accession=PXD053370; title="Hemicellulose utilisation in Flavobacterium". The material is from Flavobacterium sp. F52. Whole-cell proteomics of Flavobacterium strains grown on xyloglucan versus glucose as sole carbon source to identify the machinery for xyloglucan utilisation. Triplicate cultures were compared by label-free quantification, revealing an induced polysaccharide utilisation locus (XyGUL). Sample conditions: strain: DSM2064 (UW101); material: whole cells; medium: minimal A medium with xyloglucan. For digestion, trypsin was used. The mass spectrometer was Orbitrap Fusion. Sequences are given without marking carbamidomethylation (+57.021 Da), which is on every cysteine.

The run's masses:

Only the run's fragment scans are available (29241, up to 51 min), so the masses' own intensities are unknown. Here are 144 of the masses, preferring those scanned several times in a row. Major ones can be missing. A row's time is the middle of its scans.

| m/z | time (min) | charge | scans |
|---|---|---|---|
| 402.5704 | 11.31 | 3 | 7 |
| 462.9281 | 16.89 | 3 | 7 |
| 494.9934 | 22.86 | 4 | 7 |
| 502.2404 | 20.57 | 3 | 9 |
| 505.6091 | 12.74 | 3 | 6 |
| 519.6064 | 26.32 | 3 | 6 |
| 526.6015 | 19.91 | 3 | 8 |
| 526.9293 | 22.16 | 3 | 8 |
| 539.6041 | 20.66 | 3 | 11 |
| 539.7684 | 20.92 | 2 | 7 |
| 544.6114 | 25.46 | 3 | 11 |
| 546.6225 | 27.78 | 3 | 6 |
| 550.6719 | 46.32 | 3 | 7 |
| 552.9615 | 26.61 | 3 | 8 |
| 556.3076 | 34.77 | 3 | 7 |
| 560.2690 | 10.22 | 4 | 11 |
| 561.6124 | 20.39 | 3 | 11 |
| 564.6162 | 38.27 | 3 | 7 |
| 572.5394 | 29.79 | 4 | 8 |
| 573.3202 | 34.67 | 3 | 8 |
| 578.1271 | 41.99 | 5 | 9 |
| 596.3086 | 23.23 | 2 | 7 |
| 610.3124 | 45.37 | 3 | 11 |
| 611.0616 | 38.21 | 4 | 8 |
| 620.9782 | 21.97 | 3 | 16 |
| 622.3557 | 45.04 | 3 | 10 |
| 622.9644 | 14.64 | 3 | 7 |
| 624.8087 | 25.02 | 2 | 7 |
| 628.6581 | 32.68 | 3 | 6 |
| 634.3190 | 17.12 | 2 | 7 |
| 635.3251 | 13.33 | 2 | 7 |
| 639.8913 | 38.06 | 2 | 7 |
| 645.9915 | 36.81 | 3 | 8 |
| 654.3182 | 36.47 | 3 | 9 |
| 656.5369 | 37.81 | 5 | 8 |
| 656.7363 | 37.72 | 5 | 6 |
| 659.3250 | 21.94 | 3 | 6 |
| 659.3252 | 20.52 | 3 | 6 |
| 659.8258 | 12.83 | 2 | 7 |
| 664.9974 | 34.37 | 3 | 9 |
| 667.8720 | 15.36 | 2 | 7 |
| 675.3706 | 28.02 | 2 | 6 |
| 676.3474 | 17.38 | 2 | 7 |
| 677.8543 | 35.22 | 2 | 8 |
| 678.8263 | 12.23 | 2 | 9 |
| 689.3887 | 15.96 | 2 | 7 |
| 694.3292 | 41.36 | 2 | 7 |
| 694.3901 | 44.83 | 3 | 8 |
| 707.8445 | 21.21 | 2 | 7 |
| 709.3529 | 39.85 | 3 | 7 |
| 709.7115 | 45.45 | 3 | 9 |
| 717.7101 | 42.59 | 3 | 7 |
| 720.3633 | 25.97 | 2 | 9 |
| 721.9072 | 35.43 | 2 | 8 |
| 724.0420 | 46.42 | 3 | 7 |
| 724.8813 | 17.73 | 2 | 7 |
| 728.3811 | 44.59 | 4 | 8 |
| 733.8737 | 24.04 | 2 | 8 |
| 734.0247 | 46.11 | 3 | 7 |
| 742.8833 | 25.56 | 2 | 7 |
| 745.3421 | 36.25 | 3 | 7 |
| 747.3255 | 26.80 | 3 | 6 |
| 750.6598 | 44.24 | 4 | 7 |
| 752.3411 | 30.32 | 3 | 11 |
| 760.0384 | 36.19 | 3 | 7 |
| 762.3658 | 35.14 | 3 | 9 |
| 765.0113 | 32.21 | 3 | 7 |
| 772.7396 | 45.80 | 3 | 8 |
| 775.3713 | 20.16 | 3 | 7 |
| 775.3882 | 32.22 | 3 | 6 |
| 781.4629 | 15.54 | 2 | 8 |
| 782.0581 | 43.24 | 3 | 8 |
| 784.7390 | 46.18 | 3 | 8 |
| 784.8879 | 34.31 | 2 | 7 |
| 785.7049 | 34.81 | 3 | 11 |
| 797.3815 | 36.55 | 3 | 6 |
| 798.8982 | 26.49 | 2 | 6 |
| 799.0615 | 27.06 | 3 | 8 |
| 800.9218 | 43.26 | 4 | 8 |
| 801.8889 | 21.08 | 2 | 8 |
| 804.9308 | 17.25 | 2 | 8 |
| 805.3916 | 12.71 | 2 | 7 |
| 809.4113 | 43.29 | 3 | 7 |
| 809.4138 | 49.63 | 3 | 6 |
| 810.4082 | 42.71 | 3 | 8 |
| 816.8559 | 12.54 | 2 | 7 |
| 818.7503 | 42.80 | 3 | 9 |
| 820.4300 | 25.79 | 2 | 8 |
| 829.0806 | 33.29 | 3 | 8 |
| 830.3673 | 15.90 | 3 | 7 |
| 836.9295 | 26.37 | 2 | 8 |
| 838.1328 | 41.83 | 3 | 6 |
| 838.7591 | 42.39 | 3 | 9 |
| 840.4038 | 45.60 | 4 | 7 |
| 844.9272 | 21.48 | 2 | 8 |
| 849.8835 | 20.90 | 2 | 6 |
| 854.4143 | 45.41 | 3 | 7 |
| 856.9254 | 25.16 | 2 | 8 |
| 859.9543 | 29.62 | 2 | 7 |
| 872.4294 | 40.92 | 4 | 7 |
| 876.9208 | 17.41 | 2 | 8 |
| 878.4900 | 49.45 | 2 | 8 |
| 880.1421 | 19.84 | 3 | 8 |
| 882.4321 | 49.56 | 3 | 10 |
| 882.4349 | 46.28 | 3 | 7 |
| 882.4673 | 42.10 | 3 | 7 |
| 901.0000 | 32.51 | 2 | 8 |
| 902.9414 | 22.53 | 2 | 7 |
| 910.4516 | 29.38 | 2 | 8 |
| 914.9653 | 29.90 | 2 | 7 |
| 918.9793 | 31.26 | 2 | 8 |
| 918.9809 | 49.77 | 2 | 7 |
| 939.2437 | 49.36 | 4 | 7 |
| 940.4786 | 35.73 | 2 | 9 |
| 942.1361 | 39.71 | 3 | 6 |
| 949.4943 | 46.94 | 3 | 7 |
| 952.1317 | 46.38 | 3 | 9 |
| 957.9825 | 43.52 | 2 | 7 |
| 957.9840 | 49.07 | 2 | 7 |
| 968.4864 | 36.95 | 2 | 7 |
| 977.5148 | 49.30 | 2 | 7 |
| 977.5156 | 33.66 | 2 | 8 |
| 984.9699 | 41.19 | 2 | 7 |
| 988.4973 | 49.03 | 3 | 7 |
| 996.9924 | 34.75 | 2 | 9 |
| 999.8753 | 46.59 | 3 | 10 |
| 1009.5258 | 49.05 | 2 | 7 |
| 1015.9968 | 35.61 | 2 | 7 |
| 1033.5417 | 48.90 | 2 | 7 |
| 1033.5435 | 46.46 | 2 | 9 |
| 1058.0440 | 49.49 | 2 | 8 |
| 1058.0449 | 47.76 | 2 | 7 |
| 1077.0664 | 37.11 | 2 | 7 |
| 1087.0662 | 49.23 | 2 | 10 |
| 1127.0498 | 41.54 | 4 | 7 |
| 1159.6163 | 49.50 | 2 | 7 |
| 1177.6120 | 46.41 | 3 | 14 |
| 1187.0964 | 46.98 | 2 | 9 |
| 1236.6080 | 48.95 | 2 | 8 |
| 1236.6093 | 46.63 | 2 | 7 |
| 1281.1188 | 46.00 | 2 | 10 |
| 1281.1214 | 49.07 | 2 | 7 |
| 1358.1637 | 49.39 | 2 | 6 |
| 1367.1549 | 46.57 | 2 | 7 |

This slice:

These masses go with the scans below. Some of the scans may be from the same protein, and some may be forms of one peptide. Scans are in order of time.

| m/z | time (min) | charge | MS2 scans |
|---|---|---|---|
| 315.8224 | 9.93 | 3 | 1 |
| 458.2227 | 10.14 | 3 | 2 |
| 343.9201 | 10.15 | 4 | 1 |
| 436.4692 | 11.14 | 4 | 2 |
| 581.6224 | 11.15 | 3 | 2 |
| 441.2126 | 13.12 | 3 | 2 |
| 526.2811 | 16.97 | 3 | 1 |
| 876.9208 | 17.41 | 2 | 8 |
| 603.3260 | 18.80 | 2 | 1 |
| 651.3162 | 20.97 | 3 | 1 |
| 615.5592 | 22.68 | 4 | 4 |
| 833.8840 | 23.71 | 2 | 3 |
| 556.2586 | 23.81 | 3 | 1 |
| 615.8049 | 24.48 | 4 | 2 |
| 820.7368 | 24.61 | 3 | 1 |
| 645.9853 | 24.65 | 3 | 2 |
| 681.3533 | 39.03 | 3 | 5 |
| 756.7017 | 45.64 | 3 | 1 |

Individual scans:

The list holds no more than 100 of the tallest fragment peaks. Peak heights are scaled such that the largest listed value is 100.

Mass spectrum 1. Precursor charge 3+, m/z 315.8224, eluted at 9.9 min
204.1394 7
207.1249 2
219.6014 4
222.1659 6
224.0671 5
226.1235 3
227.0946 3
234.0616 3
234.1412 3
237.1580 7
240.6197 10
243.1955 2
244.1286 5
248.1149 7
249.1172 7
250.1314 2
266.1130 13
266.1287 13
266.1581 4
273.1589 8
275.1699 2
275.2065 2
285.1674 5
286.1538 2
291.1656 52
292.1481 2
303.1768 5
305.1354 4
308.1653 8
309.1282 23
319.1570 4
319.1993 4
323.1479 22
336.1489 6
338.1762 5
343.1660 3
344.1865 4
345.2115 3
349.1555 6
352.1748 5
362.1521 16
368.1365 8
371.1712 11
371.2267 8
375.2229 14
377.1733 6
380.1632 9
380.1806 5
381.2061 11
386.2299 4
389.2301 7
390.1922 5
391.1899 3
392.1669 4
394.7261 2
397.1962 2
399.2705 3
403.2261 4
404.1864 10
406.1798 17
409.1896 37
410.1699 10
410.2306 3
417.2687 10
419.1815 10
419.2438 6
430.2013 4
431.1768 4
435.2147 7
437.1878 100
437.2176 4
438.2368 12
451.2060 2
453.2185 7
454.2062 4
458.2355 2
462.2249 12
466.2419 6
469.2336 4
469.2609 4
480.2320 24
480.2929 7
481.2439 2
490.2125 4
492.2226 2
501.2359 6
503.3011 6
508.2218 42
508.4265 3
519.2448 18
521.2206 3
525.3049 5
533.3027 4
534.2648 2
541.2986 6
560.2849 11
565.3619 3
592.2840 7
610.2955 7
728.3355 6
Fragment assignments: 291.1656 -> y3 | 438.2368 -> y4 | 266.1287 -> b3 | 323.1479 -> b4 | 380.1632 -> b5 | 437.1878 -> b6 | 508.2218 -> b7 | 273.1589 -> y3-H2O | 248.1149 -> b3-H2O | 305.1354 -> b4-H2O | 362.1521 -> b5-H2O | 419.1815 -> b6-H2O | 490.2125 -> b7-H2O | 352.1748 -> a5 | 480.2320 -> a7 | 309.1282 -> internal HGGG
Likeliest peptide: GAHGGGAFSGK
Probability: 98%

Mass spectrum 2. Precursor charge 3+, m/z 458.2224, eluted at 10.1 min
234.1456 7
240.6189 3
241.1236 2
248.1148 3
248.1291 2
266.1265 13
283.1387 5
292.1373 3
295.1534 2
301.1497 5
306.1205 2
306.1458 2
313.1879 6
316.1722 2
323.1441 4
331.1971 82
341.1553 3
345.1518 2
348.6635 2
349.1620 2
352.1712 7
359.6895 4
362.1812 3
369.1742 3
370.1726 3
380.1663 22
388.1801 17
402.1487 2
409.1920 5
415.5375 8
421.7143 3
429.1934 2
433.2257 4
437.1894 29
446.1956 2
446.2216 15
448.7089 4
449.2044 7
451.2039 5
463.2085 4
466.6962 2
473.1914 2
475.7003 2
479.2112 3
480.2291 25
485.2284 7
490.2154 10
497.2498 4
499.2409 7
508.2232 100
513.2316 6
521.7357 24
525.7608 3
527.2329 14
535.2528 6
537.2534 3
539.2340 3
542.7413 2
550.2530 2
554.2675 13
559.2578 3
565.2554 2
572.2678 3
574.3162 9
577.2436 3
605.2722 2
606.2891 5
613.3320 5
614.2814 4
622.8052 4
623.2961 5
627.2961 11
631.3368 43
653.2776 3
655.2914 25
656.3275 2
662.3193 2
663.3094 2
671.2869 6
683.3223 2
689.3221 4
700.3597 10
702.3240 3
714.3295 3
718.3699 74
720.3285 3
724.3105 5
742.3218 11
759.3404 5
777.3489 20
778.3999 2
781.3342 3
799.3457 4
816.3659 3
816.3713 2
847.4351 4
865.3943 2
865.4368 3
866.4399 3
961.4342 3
Relative to scan 1, this peptide measures about 427.20 Da heavier. The peaks in common include scan 1's b3, b4, b5, b6 and b7. Moved by the same mass: scan 1's y3 to 718.3699 (y7 here), y4 to 865.4368 (y8 here).
Fragment assignments: 234.1456 -> y2 | 331.1971 -> y3 | 446.2216 -> y4 | 574.3162 -> y5 | 631.3368 -> y6 | 316.1722 -> y6²⁺ | 718.3699 -> y7 | 359.6895 -> y7²⁺ | 865.4368 -> y8 | 433.2257 -> y8²⁺ | 497.2498 -> y10²⁺ | 525.7608 -> y11²⁺ | 554.2675 -> y12²⁺ | 622.8052 -> y13²⁺ | 415.5375 -> y13³⁺ | 266.1265 -> b3 | 323.1441 -> b4 | 380.1663 -> b5 | 437.1894 -> b6 | 508.2232 -> b7 | 655.2914 -> b8 | 742.3218 -> b9 | 799.3457 -> b10 | 521.7357 -> b12²⁺ | 313.1879 -> y3-H2O | 429.1934 -> y4-NH3 | 613.3320 -> y6-H2O | 700.3597 -> y7-H2O | 847.4351 -> y8-H2O | 614.2814 -> y13-NH3²⁺ | 248.1148 -> b3-H2O | 490.2154 -> b7-H2O | 724.3105 -> b9-H2O | 781.3342 -> b10-H2O | 352.1712 -> a5 | 409.1920 -> a6 | 480.2291 -> a7 | 627.2961 -> a8 | 714.3295 -> a9 | 301.1497 -> internal GKD | 306.1458 -> internal AFS | 388.1801 -> internal SGKD
Likeliest peptide: GAHGGGAFSGKDPSK
Probability: 99%

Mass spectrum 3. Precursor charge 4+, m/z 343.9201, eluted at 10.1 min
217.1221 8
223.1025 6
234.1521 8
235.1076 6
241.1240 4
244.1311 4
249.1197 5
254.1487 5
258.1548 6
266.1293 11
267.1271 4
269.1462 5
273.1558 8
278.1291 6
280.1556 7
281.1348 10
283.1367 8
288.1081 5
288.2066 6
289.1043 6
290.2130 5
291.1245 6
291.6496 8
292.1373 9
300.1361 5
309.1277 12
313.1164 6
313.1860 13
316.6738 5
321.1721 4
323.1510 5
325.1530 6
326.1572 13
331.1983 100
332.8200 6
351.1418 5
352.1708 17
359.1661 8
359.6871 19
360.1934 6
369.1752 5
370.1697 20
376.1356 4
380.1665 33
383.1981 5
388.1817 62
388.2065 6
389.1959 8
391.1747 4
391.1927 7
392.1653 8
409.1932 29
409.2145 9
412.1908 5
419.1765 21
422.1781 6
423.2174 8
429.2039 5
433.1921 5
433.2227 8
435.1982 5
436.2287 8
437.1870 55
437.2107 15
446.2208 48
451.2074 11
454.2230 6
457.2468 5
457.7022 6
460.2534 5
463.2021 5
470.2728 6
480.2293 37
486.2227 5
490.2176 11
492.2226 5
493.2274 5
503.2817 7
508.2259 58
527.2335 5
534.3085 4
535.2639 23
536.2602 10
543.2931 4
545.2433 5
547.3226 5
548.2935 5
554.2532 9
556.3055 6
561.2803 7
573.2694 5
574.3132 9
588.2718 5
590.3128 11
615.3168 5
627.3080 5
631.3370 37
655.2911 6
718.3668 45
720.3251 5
The same neutral mass as scan 2, at another charge and at about the same time. Recurring here: that scan's b8, y3, y4, y5, y6, y7, y7²⁺ and y8²⁺.
Fragment assignments: 331.1983 -> y3 | 446.2208 -> y4 | 574.3132 -> y5 | 631.3370 -> y6 | 718.3668 -> y7 | 359.6871 -> y7²⁺ | 433.2227 -> y8²⁺ | 266.1293 -> b3 | 323.1510 -> b4 | 380.1665 -> b5 | 437.1870 -> b6 | 508.2259 -> b7 | 655.2911 -> b8 | 217.1221 -> y2-NH3 | 313.1860 -> y3-H2O | 429.2039 -> y4-NH3 | 556.3055 -> y5-H2O | 419.1765 -> b6-H2O | 490.2176 -> b7-H2O | 391.1747 -> b10-H2O²⁺ | 352.1708 -> a5 | 409.1932 -> a6 | 480.2293 -> a7 | 235.1076 -> internal FS | 273.1558 -> internal SGK | 309.1277 -> internal HGGG | 388.1817 -> internal SGKD
Likeliest peptide: GAHGGGAFSGKDPSK
Probability: 99%

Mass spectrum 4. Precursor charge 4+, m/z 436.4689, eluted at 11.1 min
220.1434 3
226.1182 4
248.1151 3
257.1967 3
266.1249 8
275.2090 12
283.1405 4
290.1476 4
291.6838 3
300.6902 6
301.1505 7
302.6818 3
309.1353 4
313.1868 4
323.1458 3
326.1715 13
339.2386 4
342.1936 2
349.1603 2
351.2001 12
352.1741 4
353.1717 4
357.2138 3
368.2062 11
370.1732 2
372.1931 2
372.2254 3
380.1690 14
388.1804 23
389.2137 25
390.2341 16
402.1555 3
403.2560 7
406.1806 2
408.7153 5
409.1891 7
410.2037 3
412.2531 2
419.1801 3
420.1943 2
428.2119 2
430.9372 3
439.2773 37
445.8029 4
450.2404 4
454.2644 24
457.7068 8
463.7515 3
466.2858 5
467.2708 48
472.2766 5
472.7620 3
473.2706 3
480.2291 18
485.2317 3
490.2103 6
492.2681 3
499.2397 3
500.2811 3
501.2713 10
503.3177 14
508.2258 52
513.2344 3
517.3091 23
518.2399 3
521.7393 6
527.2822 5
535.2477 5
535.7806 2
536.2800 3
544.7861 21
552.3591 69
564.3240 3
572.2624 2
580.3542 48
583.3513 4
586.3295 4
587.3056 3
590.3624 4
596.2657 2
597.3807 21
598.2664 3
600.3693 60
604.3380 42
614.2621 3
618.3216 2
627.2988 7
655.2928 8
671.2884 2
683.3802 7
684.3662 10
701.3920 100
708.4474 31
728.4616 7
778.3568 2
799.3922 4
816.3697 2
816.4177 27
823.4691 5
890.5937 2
Compared with scan 3, the neutral mass is about 370.20 Da heavier. Recurring here: scan 3's b3, b4, b5, b7 and b8. Shifted by that mass, divided by the ion's charge: scan 3's y3 to 701.3920 (y6 here), y4 to 816.4177 (y7 here), y7²⁺ to 544.7861 (y10²⁺ here), y8²⁺ to 618.3216 (y11²⁺ here).
Fragment assignments: 290.1476 -> y2 | 389.2137 -> y3 | 517.3091 -> y4 | 604.3380 -> y5 | 701.3920 -> y6 | 351.2001 -> y6²⁺ | 816.4177 -> y7 | 408.7153 -> y7²⁺ | 472.7620 -> y8²⁺ | 501.2713 -> y9²⁺ | 544.7861 -> y10²⁺ | 618.3216 -> y11²⁺ | 266.1249 -> b3 | 323.1458 -> b4 | 380.1690 -> b5 | 508.2258 -> b7 | 655.2928 -> b8 | 521.7393 -> b12²⁺ | 500.2811 -> y4-NH3 | 586.3295 -> y5-H2O | 683.3802 -> y6-H2O | 684.3662 -> y6-NH3 | 342.1936 -> y6-H2O²⁺ | 799.3922 -> y7-NH3 | 463.7515 -> y8-H2O²⁺ | 492.2681 -> y9-H2O²⁺ | 535.7806 -> y10-H2O²⁺ | 536.2800 -> y10-NH3²⁺ | 248.1151 -> b3-H2O | 419.1801 -> b6-H2O | 490.2103 -> b7-H2O | 352.1741 -> a5 | 480.2291 -> a7 | 627.2988 -> a8 | 301.1505 -> internal GKD | 313.1868 -> internal PSK | 388.1804 -> internal SGKD | 412.2531 -> internal PSKV | 428.2119 -> internal KDPS | 527.2822 -> internal PSKVD
Likeliest peptide: GAHGGGAFSGKDPSKVDR
Probability: 99%

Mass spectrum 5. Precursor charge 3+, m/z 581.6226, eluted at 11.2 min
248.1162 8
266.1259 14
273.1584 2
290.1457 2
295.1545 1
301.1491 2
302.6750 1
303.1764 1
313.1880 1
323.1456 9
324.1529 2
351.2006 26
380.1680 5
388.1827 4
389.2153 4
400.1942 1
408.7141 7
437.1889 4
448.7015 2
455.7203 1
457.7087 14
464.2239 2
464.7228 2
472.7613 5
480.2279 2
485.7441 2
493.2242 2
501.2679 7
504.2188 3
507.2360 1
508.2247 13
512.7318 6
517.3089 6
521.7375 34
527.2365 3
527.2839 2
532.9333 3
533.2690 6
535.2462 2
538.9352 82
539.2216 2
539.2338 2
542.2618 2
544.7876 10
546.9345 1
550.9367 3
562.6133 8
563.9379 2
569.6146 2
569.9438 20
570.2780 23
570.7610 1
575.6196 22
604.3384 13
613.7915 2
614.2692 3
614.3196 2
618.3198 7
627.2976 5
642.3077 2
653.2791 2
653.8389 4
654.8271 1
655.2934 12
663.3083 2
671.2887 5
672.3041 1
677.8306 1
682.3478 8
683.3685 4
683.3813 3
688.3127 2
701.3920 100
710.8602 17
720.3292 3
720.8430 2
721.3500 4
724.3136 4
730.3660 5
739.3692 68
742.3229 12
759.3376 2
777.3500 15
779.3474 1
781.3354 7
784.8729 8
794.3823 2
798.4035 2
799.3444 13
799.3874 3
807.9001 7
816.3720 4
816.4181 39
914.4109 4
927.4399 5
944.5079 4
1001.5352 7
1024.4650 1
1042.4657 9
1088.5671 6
Same neutral mass as scan 4, in a different charge state and at about the same time. Recurring here: that scan's y6, y6²⁺, y7, y7²⁺, y8²⁺, y9²⁺, y10²⁺ and y11²⁺.
Fragment assignments: 290.1457 -> y2 | 389.2153 -> y3 | 517.3089 -> y4 | 604.3384 -> y5 | 302.6750 -> y5²⁺ | 701.3920 -> y6 | 351.2006 -> y6²⁺ | 816.4181 -> y7 | 408.7141 -> y7²⁺ | 944.5079 -> y8 | 472.7613 -> y8²⁺ | 1001.5352 -> y9 | 501.2679 -> y9²⁺ | 1088.5671 -> y10 | 544.7876 -> y10²⁺ | 618.3198 -> y11²⁺ | 653.8389 -> y12²⁺ | 682.3478 -> y13²⁺ | 710.8602 -> y14²⁺ | 739.3692 -> y15²⁺ | 807.9001 -> y16²⁺ | 538.9352 -> y16³⁺ | 562.6133 -> y17³⁺ | 266.1259 -> b3 | 323.1456 -> b4 | 380.1680 -> b5 | 437.1889 -> b6 | 508.2247 -> b7 | 655.2934 -> b8 | 742.3229 -> b9 | 799.3444 -> b10 | 927.4399 -> b11 | 464.2239 -> b11²⁺ | 1042.4657 -> b12 | 521.7375 -> b12²⁺ | 677.8306 -> b15²⁺ | 784.8729 -> b17²⁺ | 683.3813 -> y6-H2O | 798.4035 -> y7-H2O | 799.3874 -> y7-NH3 | 400.1942 -> y7-NH3²⁺ | 730.3660 -> y15-H2O²⁺ | 248.1162 -> b3-H2O | 724.3136 -> b9-H2O | 781.3354 -> b10-H2O | 1024.4650 -> b12-H2O | 512.7318 -> b12-H2O²⁺ | 480.2279 -> a7 | 627.2976 -> a8 | 575.6196 -> parent-H2O³⁺ | 301.1491 -> internal GKD | 313.1880 -> internal PSK | 388.1827 -> internal SGKD | 527.2839 -> internal PSKVD | 464.7228 -> b11²⁺ isotope
Likeliest peptide: GAHGGGAFSGKDPSKVDR
Probability: 99%

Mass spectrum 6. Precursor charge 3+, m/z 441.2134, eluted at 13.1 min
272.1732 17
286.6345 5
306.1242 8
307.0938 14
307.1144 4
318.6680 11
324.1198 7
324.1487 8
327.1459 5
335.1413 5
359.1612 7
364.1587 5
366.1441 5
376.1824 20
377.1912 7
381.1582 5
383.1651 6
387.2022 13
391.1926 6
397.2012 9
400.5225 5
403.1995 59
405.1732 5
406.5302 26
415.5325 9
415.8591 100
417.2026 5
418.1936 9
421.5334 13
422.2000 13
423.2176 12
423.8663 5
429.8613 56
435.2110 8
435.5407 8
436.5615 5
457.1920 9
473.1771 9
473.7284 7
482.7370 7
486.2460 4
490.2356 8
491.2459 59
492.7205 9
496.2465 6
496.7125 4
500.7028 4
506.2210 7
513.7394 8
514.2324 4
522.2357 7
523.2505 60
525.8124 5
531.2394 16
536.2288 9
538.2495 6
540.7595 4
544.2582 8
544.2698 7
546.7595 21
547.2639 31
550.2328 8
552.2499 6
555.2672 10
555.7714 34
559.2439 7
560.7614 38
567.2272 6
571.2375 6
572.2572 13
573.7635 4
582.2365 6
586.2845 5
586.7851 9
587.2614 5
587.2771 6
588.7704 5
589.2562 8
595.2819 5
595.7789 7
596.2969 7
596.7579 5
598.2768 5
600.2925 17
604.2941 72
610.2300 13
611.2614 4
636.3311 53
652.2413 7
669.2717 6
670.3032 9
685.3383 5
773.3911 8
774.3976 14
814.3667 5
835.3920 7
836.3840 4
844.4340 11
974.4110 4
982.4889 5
Fragment assignments: 376.1824 -> y3 | 523.2505 -> y4 | 636.3311 -> y5 | 318.6680 -> y5²⁺ | 773.3911 -> y6 | 387.2022 -> y6²⁺ | 844.4340 -> y7 | 491.2459 -> y8²⁺ | 555.7714 -> y9²⁺ | 604.2941 -> y10²⁺ | 403.1995 -> y10³⁺ | 473.7284 -> b8²⁺ | 359.1612 -> y3-NH3 | 506.2210 -> y4-NH3 | 482.7370 -> y8-NH3²⁺ | 546.7595 -> y9-H2O²⁺ | 547.2639 -> y9-NH3²⁺ | 595.2819 -> y10-H2O²⁺ | 595.7789 -> y10-NH3²⁺ | 324.1198 -> b3-NH3 | 669.2717 -> b6-NH3 | 335.1413 -> b6-NH3²⁺ | 391.1926 -> b7-H2O²⁺ | 522.2357 -> b9-NH3²⁺ | 435.2110 -> parent-H2O³⁺ | 435.5407 -> parent-NH3³⁺ | 364.1587 -> internal PEH | 572.2572 -> internal PEHAH | 685.3383 -> internal PEHAHL
Likeliest peptide: NPEHAHLFNDK
Probability: 99%

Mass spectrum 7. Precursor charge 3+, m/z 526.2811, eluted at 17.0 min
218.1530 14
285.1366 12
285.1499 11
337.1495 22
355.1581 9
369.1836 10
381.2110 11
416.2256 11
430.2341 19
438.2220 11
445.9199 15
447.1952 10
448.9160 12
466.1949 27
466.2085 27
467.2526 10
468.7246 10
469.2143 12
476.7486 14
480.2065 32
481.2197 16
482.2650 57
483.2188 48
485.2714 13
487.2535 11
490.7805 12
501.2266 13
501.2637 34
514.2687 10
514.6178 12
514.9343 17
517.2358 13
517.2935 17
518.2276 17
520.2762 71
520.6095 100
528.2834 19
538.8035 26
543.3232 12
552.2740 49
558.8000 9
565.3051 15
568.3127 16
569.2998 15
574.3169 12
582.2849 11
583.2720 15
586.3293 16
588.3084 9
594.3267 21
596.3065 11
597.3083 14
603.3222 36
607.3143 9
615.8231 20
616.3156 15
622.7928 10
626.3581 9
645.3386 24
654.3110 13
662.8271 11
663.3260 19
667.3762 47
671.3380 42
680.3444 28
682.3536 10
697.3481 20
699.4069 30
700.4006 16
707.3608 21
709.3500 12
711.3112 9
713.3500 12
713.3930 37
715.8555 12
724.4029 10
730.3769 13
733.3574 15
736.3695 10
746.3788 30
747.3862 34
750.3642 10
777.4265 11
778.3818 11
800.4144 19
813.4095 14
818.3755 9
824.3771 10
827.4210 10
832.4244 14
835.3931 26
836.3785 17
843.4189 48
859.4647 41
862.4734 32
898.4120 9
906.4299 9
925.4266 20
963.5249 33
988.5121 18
Fragment assignments: 218.1530 -> y2 | 430.2341 -> y4 | 586.3293 -> y5 | 699.4069 -> y6 | 862.4734 -> y7 | 963.5249 -> y8 | 482.2650 -> y8²⁺ | 538.8035 -> y9²⁺ | 603.3222 -> y10²⁺ | 667.3762 -> y11²⁺ | 724.4029 -> y12²⁺ | 501.2266 -> b4 | 574.3169 -> b9²⁺ | 680.3444 -> b11²⁺ | 715.8555 -> b12²⁺ | 568.3127 -> y5-H2O | 569.2998 -> y5-NH3 | 594.3267 -> y10-H2O²⁺ | 355.1581 -> b3-NH3 | 483.2188 -> b4-H2O | 596.3065 -> b5-H2O | 697.3481 -> b6-H2O | 487.2535 -> b8-H2O²⁺ | 565.3051 -> b9-H2O²⁺ | 671.3380 -> b11-H2O²⁺ | 707.3608 -> b12-NH3²⁺ | 520.2762 -> parent-H2O³⁺ | 520.6095 -> parent-NH3³⁺ | 485.2714 -> internal NKEI
Likeliest peptide: ENKEITYLRPDAK
Probability: 99%

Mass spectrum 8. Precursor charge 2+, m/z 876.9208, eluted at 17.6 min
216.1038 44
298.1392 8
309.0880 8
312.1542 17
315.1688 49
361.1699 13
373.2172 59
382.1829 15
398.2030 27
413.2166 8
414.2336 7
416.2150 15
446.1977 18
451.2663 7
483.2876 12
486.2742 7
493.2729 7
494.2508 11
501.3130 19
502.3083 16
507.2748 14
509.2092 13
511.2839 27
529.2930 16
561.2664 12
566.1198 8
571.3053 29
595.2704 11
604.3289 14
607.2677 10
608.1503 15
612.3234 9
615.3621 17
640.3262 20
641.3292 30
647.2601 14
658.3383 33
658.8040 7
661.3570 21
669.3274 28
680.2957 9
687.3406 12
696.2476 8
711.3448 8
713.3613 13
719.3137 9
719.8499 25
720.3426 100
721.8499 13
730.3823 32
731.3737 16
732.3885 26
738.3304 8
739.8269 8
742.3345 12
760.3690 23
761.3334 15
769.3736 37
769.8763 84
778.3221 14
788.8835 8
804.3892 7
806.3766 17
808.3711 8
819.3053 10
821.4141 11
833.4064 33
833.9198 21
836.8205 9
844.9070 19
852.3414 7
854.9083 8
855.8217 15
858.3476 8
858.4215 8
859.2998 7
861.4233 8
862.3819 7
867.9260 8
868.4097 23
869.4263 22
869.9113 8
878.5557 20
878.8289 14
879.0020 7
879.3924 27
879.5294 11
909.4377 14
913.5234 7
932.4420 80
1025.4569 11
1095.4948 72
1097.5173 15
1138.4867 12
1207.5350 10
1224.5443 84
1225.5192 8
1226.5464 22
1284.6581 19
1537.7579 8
Fragment assignments: 373.2172 -> y3 | 501.3130 -> y4 | 615.3621 -> y5 | 730.3823 -> y6 | 932.4420 -> y8 | 1095.4948 -> y9 | 1224.5443 -> y10 | 669.3274 -> y11²⁺ | 719.8499 -> y12²⁺ | 1537.7579 -> y13 | 769.3736 -> y13²⁺ | 833.4064 -> y14²⁺ | 315.1688 -> b3 | 416.2150 -> b4 | 529.2930 -> b5 | 658.3383 -> b6 | 821.4141 -> b7 | 1138.4867 -> b10 | 713.3613 -> y6-NH3 | 1207.5350 -> y10-NH3 | 711.3448 -> y12-NH3²⁺ | 760.3690 -> y13-H2O²⁺ | 298.1392 -> b3-NH3 | 398.2030 -> b4-H2O | 511.2839 -> b5-H2O | 640.3262 -> b6-H2O | 804.3892 -> b7-NH3 | 867.9260 -> parent-H2O²⁺ | 868.4097 -> parent-NH3²⁺
Likeliest peptide: SQVTLEYSDDNKPTR
Probability: 99%

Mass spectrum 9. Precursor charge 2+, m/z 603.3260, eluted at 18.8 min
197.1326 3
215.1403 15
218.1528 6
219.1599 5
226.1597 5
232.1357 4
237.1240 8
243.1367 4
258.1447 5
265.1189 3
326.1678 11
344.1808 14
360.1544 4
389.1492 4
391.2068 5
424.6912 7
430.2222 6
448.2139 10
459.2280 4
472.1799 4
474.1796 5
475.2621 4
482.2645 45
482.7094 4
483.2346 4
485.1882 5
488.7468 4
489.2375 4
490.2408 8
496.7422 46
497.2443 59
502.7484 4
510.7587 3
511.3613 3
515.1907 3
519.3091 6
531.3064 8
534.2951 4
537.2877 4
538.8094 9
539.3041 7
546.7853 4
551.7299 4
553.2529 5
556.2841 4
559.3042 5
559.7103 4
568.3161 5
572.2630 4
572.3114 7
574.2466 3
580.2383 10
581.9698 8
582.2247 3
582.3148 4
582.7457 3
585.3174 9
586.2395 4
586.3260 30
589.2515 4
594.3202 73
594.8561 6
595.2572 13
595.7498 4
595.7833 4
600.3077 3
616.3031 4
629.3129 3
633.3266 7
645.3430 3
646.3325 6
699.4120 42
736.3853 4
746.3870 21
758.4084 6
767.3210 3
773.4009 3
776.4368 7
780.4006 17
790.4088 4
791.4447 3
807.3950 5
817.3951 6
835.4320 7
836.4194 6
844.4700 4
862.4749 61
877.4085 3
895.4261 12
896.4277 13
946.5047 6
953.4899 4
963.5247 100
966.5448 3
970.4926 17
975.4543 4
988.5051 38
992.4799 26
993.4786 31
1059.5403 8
Relative to scan 7, the neutral mass is about 371.18 Da lighter. Shared peaks include that scan's y2, y5, y6, y7, y8, y8²⁺ and y9²⁺.
Fragment assignments: 218.1528 -> y2 | 430.2222 -> y4 | 586.3260 -> y5 | 699.4120 -> y6 | 862.4749 -> y7 | 963.5247 -> y8 | 482.2645 -> y8²⁺ | 538.8094 -> y9²⁺ | 243.1367 -> b2 | 344.1808 -> b3 | 776.4368 -> b6 | 988.5051 -> b8 | 1059.5403 -> b9 | 568.3161 -> y5-H2O | 844.4700 -> y7-H2O | 946.5047 -> y8-NH3 | 326.1678 -> b3-H2O | 489.2375 -> b4-H2O | 758.4084 -> b6-H2O | 970.4926 -> b8-H2O | 215.1403 -> a2 | 594.3202 -> parent-H2O²⁺ | 237.1240 -> internal TY-CO | 265.1189 -> internal TY
Likeliest peptide: EITYLRPDAK
Probability: 99%
Likely co-fragmented peptide: IVPDFDTNRK (2+, m/z 602.82): 633.3266 -> y5 | 780.4006 -> y6 | 895.4261 -> y7 | 992.4799 -> y8

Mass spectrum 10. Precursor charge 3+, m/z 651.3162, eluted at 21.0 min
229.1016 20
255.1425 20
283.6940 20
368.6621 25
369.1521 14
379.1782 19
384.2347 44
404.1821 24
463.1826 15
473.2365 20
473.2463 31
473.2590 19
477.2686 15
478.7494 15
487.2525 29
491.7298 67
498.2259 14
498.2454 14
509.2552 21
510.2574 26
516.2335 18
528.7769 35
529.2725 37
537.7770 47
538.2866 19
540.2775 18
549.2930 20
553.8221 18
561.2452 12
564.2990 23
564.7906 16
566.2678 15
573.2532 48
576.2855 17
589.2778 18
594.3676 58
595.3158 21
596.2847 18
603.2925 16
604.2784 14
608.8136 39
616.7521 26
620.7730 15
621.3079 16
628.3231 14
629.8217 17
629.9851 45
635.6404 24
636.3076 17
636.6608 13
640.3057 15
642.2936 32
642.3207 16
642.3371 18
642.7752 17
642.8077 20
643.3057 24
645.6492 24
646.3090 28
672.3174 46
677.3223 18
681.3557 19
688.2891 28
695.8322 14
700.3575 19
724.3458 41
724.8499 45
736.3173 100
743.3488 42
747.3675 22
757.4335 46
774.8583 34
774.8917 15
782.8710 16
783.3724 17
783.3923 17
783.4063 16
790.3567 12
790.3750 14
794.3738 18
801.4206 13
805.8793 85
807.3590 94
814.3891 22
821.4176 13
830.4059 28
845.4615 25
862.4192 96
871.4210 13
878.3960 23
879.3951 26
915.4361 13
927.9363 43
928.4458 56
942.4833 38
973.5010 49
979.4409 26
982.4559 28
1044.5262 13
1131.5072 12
Fragment assignments: 379.1782 -> y3 | 516.2335 -> y4 | 573.2532 -> y5 | 736.3173 -> y6 | 368.6621 -> y6²⁺ | 807.3590 -> y7 | 404.1821 -> y7²⁺ | 878.3960 -> y8 | 979.4409 -> y9 | 384.2347 -> b3 | 594.3676 -> b5 | 757.4335 -> b6 | 973.5010 -> b8 | 487.2525 -> b8²⁺ | 537.7770 -> b9²⁺ | 608.8136 -> b11²⁺ | 498.2259 -> y4-H2O | 509.2552 -> y5-CH4SO | 672.3174 -> y6-CH4SO | 814.3891 -> y8-CH4SO | 915.4361 -> y9-CH4SO | 1131.5072 -> y11-CH4SO | 478.7494 -> b8-NH3²⁺ | 528.7769 -> b9-H2O²⁺ | 529.2725 -> b9-NH3²⁺ | 564.2990 -> b10-H2O²⁺ | 564.7906 -> b10-NH3²⁺ | 681.3557 -> b12-H2O²⁺ | 629.9851 -> parent-CH4SO³⁺ | 645.6492 -> parent-NH3³⁺
Likeliest peptide: LRNPIYSETAAYGHM(+15.99)GR
Probability: 99%

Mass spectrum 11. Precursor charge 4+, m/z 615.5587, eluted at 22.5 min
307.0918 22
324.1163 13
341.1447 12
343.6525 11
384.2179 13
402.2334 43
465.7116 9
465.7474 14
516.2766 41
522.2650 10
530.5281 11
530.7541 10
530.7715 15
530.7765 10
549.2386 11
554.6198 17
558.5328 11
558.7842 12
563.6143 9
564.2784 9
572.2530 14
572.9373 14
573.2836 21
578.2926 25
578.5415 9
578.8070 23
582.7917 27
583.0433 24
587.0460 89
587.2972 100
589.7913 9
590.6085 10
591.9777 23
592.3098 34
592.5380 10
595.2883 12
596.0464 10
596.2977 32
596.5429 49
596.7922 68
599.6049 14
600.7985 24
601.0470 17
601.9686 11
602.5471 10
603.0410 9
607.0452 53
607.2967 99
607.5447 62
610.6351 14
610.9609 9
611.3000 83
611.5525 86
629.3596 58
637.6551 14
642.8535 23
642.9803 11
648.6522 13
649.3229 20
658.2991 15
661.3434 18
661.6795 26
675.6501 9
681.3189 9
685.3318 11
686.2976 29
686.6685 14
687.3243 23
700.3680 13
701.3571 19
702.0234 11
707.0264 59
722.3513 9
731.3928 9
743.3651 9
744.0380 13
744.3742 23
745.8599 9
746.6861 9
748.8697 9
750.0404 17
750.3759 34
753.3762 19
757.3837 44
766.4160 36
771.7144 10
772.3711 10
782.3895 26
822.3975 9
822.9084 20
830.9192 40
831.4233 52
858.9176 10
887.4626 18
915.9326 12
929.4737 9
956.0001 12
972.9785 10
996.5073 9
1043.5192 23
Relative to scan 6, the neutral mass is about 1137.59 Da heavier. Moved by the same mass, divided by the ion's charge: that scan's y5²⁺ to 887.4626 (y15²⁺ here), y6²⁺ to 956.0001 (y16²⁺ here), y10³⁺ to 782.3895 (y20³⁺ here).
Fragment assignments: 402.2334 -> y4 | 516.2766 -> y5 | 629.3596 -> y6 | 766.4160 -> y7 | 929.4737 -> y8 | 1043.5192 -> y9 | 522.2650 -> y9²⁺ | 578.8070 -> y10²⁺ | 642.8535 -> y11²⁺ | 700.3680 -> y12²⁺ | 757.3837 -> y13²⁺ | 830.9192 -> y14²⁺ | 887.4626 -> y15²⁺ | 591.9777 -> y15³⁺ | 956.0001 -> y16²⁺ | 661.3434 -> y17³⁺ | 707.0264 -> y18³⁺ | 750.0404 -> y19³⁺ | 782.3895 -> y20³⁺ | 587.0460 -> y20⁴⁺ | 341.1447 -> b3 | 549.2386 -> b5 | 686.2976 -> b6 | 343.6525 -> b6²⁺ | 530.7541 -> b9²⁺ | 915.9326 -> b15²⁺ | 610.9609 -> b15³⁺ | 648.6522 -> b16³⁺ | 686.6685 -> b17³⁺ | 771.7144 -> b20³⁺ | 384.2179 -> y4-H2O | 748.8697 -> y13-NH3²⁺ | 324.1163 -> b3-NH3 | 658.2991 -> a6 | 611.3000 -> parent-NH3⁴⁺ | 572.2530 -> internal PEHAH | 587.2972 -> y20⁴⁺ isotope | 592.3098 -> y15³⁺ isotope | 611.5525 -> parent-NH3⁴⁺ isotope | 661.6795 -> y17³⁺ isotope | 750.3759 -> y19³⁺ isotope | 831.4233 -> y14²⁺ isotope
Likeliest peptide: NPEHAHLFNDKINYHINPTGK
Probability: 99%

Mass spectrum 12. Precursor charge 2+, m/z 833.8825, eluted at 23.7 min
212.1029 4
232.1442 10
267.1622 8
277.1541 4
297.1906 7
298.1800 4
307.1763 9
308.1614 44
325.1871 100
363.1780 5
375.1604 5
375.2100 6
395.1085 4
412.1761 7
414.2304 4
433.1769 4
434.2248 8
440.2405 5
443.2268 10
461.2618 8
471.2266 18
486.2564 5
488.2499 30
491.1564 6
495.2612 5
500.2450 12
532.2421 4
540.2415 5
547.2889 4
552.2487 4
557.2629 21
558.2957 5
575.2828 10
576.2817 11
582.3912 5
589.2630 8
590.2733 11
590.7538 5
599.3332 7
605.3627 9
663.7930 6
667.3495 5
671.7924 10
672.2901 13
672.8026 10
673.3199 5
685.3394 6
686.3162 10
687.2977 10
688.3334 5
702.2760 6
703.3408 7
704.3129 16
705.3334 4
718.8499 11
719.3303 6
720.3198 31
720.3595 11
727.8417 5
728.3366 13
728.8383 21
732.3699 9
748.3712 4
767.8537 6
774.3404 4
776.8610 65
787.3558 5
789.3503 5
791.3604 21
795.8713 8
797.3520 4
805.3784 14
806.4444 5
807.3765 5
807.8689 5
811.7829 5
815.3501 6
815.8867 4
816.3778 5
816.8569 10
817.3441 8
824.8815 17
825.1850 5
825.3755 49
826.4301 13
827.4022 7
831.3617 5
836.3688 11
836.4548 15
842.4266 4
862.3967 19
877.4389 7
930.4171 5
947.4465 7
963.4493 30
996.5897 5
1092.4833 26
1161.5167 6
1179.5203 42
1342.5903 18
Fragment assignments: 232.1442 -> y2 | 363.1780 -> y3 | 500.2450 -> y4 | 557.2629 -> y5 | 720.3198 -> y6 | 791.3604 -> y7 | 862.3967 -> y8 | 963.4493 -> y9 | 1092.4833 -> y10 | 1179.5203 -> y11 | 590.2733 -> y11²⁺ | 1342.5903 -> y12 | 671.7924 -> y12²⁺ | 728.3366 -> y13²⁺ | 776.8610 -> y14²⁺ | 212.1029 -> b2 | 325.1871 -> b3 | 488.2499 -> b4 | 575.2828 -> b5 | 704.3129 -> b6 | 805.3784 -> b7 | 947.4465 -> b9 | 540.2415 -> y5-NH3 | 774.3404 -> y7-NH3 | 1161.5167 -> y11-H2O | 719.3303 -> y13-H2O²⁺ | 767.8537 -> y14-H2O²⁺ | 307.1763 -> b3-H2O | 308.1614 -> b3-NH3 | 471.2266 -> b4-NH3 | 686.3162 -> b6-H2O | 687.2977 -> b6-NH3 | 787.3558 -> b7-H2O | 930.4171 -> b9-NH3 | 297.1906 -> a3 | 547.2889 -> a5 | 824.8815 -> parent-H2O²⁺ | 825.3755 -> parent-NH3²⁺ | 277.1541 -> internal IY | 672.2901 -> y12²⁺ isotope | 728.8383 -> y13²⁺ isotope
Likeliest peptide: NPIYSETAAYGHMGR
Probability: 99%

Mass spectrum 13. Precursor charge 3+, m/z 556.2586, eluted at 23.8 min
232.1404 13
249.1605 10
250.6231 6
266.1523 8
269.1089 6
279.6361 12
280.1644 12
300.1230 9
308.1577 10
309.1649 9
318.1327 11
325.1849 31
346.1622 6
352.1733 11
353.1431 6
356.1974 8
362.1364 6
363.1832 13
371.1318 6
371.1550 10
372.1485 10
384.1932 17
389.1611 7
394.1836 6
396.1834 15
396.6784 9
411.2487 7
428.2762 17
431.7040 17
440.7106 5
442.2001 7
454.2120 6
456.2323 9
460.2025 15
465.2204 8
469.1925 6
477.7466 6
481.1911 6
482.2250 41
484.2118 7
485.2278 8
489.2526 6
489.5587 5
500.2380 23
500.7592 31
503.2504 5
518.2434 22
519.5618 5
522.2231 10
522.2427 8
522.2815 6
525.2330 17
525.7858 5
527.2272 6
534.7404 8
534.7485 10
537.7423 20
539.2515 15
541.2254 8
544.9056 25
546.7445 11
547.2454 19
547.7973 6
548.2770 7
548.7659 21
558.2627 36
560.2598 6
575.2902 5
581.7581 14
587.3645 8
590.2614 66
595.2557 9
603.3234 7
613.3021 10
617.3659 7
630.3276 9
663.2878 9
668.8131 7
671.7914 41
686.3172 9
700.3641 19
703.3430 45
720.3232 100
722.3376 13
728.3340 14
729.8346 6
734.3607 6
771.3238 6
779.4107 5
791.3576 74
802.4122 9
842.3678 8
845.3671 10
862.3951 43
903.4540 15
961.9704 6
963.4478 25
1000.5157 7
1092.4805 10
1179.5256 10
The same neutral mass as scan 12, in a different charge state and at about the same time. The peaks in common include scan 12's y7, y8, y9, y10, y11, y11²⁺, y12²⁺ and y13²⁺.
Fragment assignments: 232.1404 -> y2 | 363.1832 -> y3 | 500.2380 -> y4 | 250.6231 -> y4²⁺ | 720.3232 -> y6 | 791.3576 -> y7 | 396.1834 -> y7²⁺ | 862.3951 -> y8 | 431.7040 -> y8²⁺ | 963.4478 -> y9 | 482.2250 -> y9²⁺ | 1092.4805 -> y10 | 546.7445 -> y10²⁺ | 1179.5256 -> y11 | 590.2614 -> y11²⁺ | 671.7914 -> y12²⁺ | 728.3340 -> y13²⁺ | 518.2434 -> y14³⁺ | 325.1849 -> b3 | 575.2902 -> b5 | 845.3671 -> y8-NH3 | 537.7423 -> y10-H2O²⁺ | 581.7581 -> y11-NH3²⁺ | 663.2878 -> y12-NH3²⁺ | 308.1577 -> b3-NH3 | 558.2627 -> b5-NH3 | 686.3172 -> b6-H2O | 481.1911 -> internal YSET
Likeliest peptide: NPIYSETAAYGHMGR
Probability: 99%

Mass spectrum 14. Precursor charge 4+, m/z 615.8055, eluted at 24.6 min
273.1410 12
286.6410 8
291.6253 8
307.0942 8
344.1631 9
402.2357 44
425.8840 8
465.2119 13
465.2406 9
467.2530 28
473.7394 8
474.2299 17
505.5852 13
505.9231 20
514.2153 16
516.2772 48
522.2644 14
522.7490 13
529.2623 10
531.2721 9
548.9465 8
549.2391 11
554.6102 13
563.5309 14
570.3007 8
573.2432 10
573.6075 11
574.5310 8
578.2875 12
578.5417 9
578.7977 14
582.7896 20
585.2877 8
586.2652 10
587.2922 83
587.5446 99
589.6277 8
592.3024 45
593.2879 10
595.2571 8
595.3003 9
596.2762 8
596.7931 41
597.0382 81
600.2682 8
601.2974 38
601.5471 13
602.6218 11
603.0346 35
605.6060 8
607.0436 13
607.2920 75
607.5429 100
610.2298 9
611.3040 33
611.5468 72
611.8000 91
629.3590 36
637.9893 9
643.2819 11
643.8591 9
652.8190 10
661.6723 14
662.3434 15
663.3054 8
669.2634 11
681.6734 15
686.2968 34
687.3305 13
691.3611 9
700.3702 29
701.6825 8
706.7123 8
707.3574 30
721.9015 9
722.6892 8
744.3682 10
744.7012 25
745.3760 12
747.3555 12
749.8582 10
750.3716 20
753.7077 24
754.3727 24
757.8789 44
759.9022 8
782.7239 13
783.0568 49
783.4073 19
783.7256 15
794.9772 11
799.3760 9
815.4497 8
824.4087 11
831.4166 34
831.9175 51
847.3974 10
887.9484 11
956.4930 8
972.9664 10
Against scan 11, the neutral mass is about 0.99 Da heavier. Recurring here: that scan's b5, b6, y4, y5, y6, y9²⁺, y10²⁺ and y12²⁺. Shifted by that mass, divided by the ion's charge: scan 11's y13²⁺ to 757.8789, y14²⁺ to 831.4166, y15²⁺ to 887.9484, y15³⁺ to 592.3024, y16²⁺ to 956.4930.
Fragment assignments: 402.2357 -> y4 | 516.2772 -> y5 | 629.3590 -> y6 | 465.2406 -> y8²⁺ | 522.2644 -> y9²⁺ | 578.7977 -> y10²⁺ | 700.3702 -> y12²⁺ | 467.2530 -> y12³⁺ | 757.8789 -> y13²⁺ | 505.5852 -> y13³⁺ | 831.4166 -> y14²⁺ | 554.6102 -> y14³⁺ | 887.9484 -> y15²⁺ | 592.3024 -> y15³⁺ | 956.4930 -> y16²⁺ | 637.9893 -> y16³⁺ | 661.6723 -> y17³⁺ | 707.3574 -> y18³⁺ | 750.3716 -> y19³⁺ | 782.7239 -> y20³⁺ | 587.2922 -> y20⁴⁺ | 549.2391 -> b5 | 686.2968 -> b6 | 799.3760 -> b7 | 473.7394 -> b8²⁺ | 972.9664 -> b16²⁺ | 570.3007 -> y10-NH3²⁺ | 691.3611 -> y12-H2O²⁺ | 669.2634 -> b6-NH3 | 465.2119 -> b8-NH3²⁺ | 611.3040 -> parent-H2O⁴⁺ | 611.5468 -> parent-NH3⁴⁺ | 505.9231 -> y13³⁺ isotope | 587.5446 -> y20⁴⁺ isotope | 611.8000 -> parent-NH3⁴⁺ isotope | 831.9175 -> y14²⁺ isotope
Likeliest peptide: NPEHAHLFN(+0.98)DKINYHINPTGK
Probability: 98%

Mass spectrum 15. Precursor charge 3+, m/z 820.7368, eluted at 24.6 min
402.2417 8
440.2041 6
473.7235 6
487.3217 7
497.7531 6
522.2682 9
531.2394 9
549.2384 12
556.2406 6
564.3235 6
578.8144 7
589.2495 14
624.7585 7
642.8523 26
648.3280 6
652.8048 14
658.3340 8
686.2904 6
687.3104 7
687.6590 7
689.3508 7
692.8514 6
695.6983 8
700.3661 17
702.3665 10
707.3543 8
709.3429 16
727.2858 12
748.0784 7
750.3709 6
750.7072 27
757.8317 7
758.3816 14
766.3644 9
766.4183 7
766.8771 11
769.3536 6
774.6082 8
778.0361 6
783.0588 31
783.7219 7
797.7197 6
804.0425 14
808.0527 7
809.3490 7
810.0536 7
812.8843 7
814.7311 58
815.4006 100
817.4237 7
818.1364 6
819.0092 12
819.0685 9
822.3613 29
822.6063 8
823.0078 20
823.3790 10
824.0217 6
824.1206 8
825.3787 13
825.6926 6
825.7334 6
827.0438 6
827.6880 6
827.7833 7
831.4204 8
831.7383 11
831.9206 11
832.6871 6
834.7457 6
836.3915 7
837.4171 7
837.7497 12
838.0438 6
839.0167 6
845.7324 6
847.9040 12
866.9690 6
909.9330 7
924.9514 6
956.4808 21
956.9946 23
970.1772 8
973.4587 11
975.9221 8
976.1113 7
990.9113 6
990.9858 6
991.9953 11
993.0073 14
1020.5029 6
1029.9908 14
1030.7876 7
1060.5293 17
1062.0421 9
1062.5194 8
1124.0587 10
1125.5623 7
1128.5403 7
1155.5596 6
Same neutral mass as scan 14, at another charge and at about the same time. The peaks in common include that scan's b6, y4, y9²⁺, y12²⁺, y14²⁺, y16²⁺, y18³⁺ and y19³⁺.
Fragment assignments: 402.2417 -> y4 | 766.4183 -> y7 | 522.2682 -> y9²⁺ | 578.8144 -> y10²⁺ | 642.8523 -> y11²⁺ | 700.3661 -> y12²⁺ | 831.4204 -> y14²⁺ | 956.4808 -> y16²⁺ | 991.9953 -> y17²⁺ | 1060.5293 -> y18²⁺ | 707.3543 -> y18³⁺ | 750.3709 -> y19³⁺ | 549.2384 -> b5 | 686.2904 -> b6 | 473.7235 -> b8²⁺ | 531.2394 -> b9²⁺ | 652.8048 -> b11²⁺ | 709.3429 -> b12²⁺ | 766.3644 -> b13²⁺ | 847.9040 -> b14²⁺ | 1029.9908 -> b17²⁺ | 814.7311 -> parent-H2O³⁺ | 831.9206 -> y14²⁺ isotope
Likeliest peptide: NPEHAHLFN(+0.98)DKINYHINPTGK
Probability: 98%

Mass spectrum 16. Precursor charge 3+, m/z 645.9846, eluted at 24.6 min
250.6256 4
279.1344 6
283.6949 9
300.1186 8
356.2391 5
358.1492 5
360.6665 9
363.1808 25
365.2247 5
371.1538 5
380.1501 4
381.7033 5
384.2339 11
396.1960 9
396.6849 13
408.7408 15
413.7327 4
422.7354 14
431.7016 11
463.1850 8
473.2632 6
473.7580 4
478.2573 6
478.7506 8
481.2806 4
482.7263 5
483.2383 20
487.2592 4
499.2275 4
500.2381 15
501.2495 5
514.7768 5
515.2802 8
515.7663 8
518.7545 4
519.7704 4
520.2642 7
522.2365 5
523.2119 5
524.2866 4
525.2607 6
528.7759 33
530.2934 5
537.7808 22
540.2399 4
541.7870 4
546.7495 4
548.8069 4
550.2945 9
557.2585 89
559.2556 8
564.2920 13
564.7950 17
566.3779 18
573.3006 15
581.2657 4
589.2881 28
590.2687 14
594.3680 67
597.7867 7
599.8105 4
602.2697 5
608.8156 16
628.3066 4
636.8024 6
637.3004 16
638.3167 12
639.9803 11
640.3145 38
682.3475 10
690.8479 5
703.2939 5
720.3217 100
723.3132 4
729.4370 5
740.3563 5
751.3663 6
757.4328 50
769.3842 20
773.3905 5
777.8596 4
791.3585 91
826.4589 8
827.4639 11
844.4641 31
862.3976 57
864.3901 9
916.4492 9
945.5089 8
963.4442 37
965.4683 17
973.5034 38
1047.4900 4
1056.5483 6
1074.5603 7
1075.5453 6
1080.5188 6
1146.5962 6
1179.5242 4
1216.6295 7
Compared with scan 10, this peptide measures about 15.99 Da lighter. The peaks in common include that scan's b3, b5, b6, b8, b8²⁺, b9²⁺ and b11²⁺. Shifted by that mass, divided by the ion's charge: that scan's y3 to 363.1808, y4 to 500.2381, y5 to 557.2585, y6 to 720.3217, y6²⁺ to 360.6665.
Fragment assignments: 363.1808 -> y3 | 500.2381 -> y4 | 250.6256 -> y4²⁺ | 557.2585 -> y5 | 279.1344 -> y5²⁺ | 720.3217 -> y6 | 360.6665 -> y6²⁺ | 791.3585 -> y7 | 862.3976 -> y8 | 431.7016 -> y8²⁺ | 963.4442 -> y9 | 546.7495 -> y10²⁺ | 1179.5242 -> y11 | 590.2687 -> y11²⁺ | 384.2339 -> b3 | 481.2806 -> b4 | 594.3680 -> b5 | 757.4328 -> b6 | 844.4641 -> b7 | 422.7354 -> b7²⁺ | 973.5034 -> b8 | 487.2592 -> b8²⁺ | 1074.5603 -> b9 | 537.7808 -> b9²⁺ | 573.3006 -> b10²⁺ | 1216.6295 -> b11 | 608.8156 -> b11²⁺ | 540.2399 -> y5-NH3 | 703.2939 -> y6-NH3 | 581.2657 -> y11-H2O²⁺ | 826.4589 -> b7-H2O | 413.7327 -> b7-H2O²⁺ | 478.2573 -> b8-H2O²⁺ | 478.7506 -> b8-NH3²⁺ | 1056.5483 -> b9-H2O | 528.7759 -> b9-H2O²⁺ | 564.2920 -> b10-H2O²⁺ | 564.7950 -> b10-NH3²⁺ | 599.8105 -> b11-H2O²⁺ | 356.2391 -> a3 | 566.3779 -> a5 | 729.4370 -> a6 | 945.5089 -> a8 | 639.9803 -> parent-H2O³⁺ | 640.3145 -> parent-NH3³⁺ | 358.1492 -> internal YGH
Likeliest peptide: LRNPIYSETAAYGHMGR
Probability: 99%

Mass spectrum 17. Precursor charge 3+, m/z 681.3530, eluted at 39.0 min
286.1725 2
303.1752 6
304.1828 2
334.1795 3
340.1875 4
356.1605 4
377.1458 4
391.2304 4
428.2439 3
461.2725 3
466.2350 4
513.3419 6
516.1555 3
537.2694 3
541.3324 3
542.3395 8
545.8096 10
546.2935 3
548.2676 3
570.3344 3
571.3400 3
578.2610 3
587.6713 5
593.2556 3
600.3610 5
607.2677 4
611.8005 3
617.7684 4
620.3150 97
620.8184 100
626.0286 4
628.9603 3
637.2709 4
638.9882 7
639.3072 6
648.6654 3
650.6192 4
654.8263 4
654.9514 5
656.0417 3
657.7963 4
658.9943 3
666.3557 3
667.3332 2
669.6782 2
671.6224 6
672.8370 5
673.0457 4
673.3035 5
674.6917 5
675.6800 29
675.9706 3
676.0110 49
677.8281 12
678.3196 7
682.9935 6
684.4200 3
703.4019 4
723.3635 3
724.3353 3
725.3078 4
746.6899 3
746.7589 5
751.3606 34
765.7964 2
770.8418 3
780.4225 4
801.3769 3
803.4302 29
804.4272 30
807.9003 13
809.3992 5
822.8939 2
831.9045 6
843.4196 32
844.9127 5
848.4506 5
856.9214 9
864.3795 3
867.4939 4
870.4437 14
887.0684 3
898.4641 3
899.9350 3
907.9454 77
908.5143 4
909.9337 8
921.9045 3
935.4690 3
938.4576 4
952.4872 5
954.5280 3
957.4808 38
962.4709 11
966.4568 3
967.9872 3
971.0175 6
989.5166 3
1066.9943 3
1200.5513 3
Fragment assignments: 303.1752 -> y2 | 952.4872 -> y7 | 620.3150 -> y9²⁺ | 677.8281 -> y10²⁺ | 751.3606 -> y11²⁺ | 807.9003 -> y12²⁺ | 843.4196 -> y13²⁺ | 907.9454 -> y14²⁺ | 957.4808 -> y15²⁺ | 428.2439 -> b4 | 541.3324 -> b5 | 803.4302 -> b7 | 870.4437 -> b14²⁺ | 935.4690 -> y7-NH3 | 611.8005 -> y9-NH3²⁺ | 340.1875 -> b3-NH3 | 537.2694 -> b9-NH3²⁺ | 667.3332 -> b11-NH3²⁺ | 675.6800 -> parent-NH3³⁺ | 620.8184 -> y9²⁺ isotope | 676.0110 -> parent-NH3³⁺ isotope | 804.4272 -> b7 isotope
Likeliest peptide: KVEAIFDMRPYFIEQR
Probability: 99%

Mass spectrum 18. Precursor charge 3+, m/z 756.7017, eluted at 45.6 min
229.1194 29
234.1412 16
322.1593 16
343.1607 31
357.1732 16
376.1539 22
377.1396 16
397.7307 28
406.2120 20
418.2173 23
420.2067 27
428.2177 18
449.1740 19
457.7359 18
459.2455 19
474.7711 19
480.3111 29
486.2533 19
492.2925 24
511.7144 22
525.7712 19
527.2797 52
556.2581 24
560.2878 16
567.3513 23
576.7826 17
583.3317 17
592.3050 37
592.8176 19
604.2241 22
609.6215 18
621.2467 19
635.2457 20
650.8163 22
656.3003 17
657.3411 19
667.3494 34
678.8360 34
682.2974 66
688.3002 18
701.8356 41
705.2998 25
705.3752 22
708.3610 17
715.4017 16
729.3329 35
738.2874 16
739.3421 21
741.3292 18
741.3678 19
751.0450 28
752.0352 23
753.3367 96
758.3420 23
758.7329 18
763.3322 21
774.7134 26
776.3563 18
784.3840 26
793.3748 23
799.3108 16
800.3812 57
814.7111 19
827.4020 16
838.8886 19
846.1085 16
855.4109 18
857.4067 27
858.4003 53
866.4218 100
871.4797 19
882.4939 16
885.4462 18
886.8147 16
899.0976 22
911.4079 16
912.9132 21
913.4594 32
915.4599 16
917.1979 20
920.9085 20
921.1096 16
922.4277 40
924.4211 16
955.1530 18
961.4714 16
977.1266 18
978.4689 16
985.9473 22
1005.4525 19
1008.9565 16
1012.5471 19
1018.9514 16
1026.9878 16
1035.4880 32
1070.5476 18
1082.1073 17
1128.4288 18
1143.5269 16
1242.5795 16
Fragment assignments: 234.1412 -> y2 | 420.2067 -> y4 | 682.2974 -> y6 | 753.3367 -> y7 | 866.4218 -> y8 | 1242.5795 -> y11 | 527.2797 -> b5 | 729.3329 -> b7 | 800.3812 -> b8 | 913.4594 -> b9 | 343.1607 -> internal IDN | 357.1732 -> internal DQI
Likeliest peptide: VADQISDALIDNFLAFDADSK
Probability: 99%

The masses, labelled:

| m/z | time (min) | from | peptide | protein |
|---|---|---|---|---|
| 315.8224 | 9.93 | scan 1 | GAHGGGAFSGK | metK |
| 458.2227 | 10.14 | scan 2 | GAHGGGAFSGKDPSK | metK |
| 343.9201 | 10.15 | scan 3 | GAHGGGAFSGKDPSK | metK |
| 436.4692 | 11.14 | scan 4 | GAHGGGAFSGKDPSKVDR | metK |
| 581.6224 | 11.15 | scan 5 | GAHGGGAFSGKDPSKVDR | metK |
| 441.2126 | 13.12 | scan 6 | NPEHAHLFNDK | metK |
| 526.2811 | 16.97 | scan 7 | ENKEITYLRPDAK | metK |
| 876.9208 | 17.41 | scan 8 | SQVTLEYSDDNKPTR | metK |
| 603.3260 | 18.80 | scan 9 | EITYLRPDAK | metK |
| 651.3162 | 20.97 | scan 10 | LRNPIYSETAAYGHM(+15.99)GR | metK |
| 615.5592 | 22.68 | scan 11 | NPEHAHLFNDKINYHINPTGK | metK |
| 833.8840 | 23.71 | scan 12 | NPIYSETAAYGHMGR | metK |
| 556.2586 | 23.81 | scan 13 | NPIYSETAAYGHMGR | metK |
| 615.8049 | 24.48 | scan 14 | NPEHAHLFN(+0.98)DKINYHINPTGK | metK |
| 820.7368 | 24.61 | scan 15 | NPEHAHLFN(+0.98)DKINYHINPTGK | metK |
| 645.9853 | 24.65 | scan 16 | LRNPIYSETAAYGHMGR | metK |
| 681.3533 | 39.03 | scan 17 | KVEAIFDMRPYFIEQR | metK |
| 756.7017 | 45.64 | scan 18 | VADQISDALIDNFLAFDADSK | metK |

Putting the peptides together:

- Scans 1, 2, 3, 4, 5, 6, 7, 8, 9, 10, 11, 12, 13, 14, 15, 16, 17 and 18: 12 peptides of S-adenosylmethionine synthase (metK, A0A444W366, Flavobacterium anhuiense). These scans cover residues 18-38, 154-181, 220-240, 266-283, 341-356 and 359-375 of its 416 residues.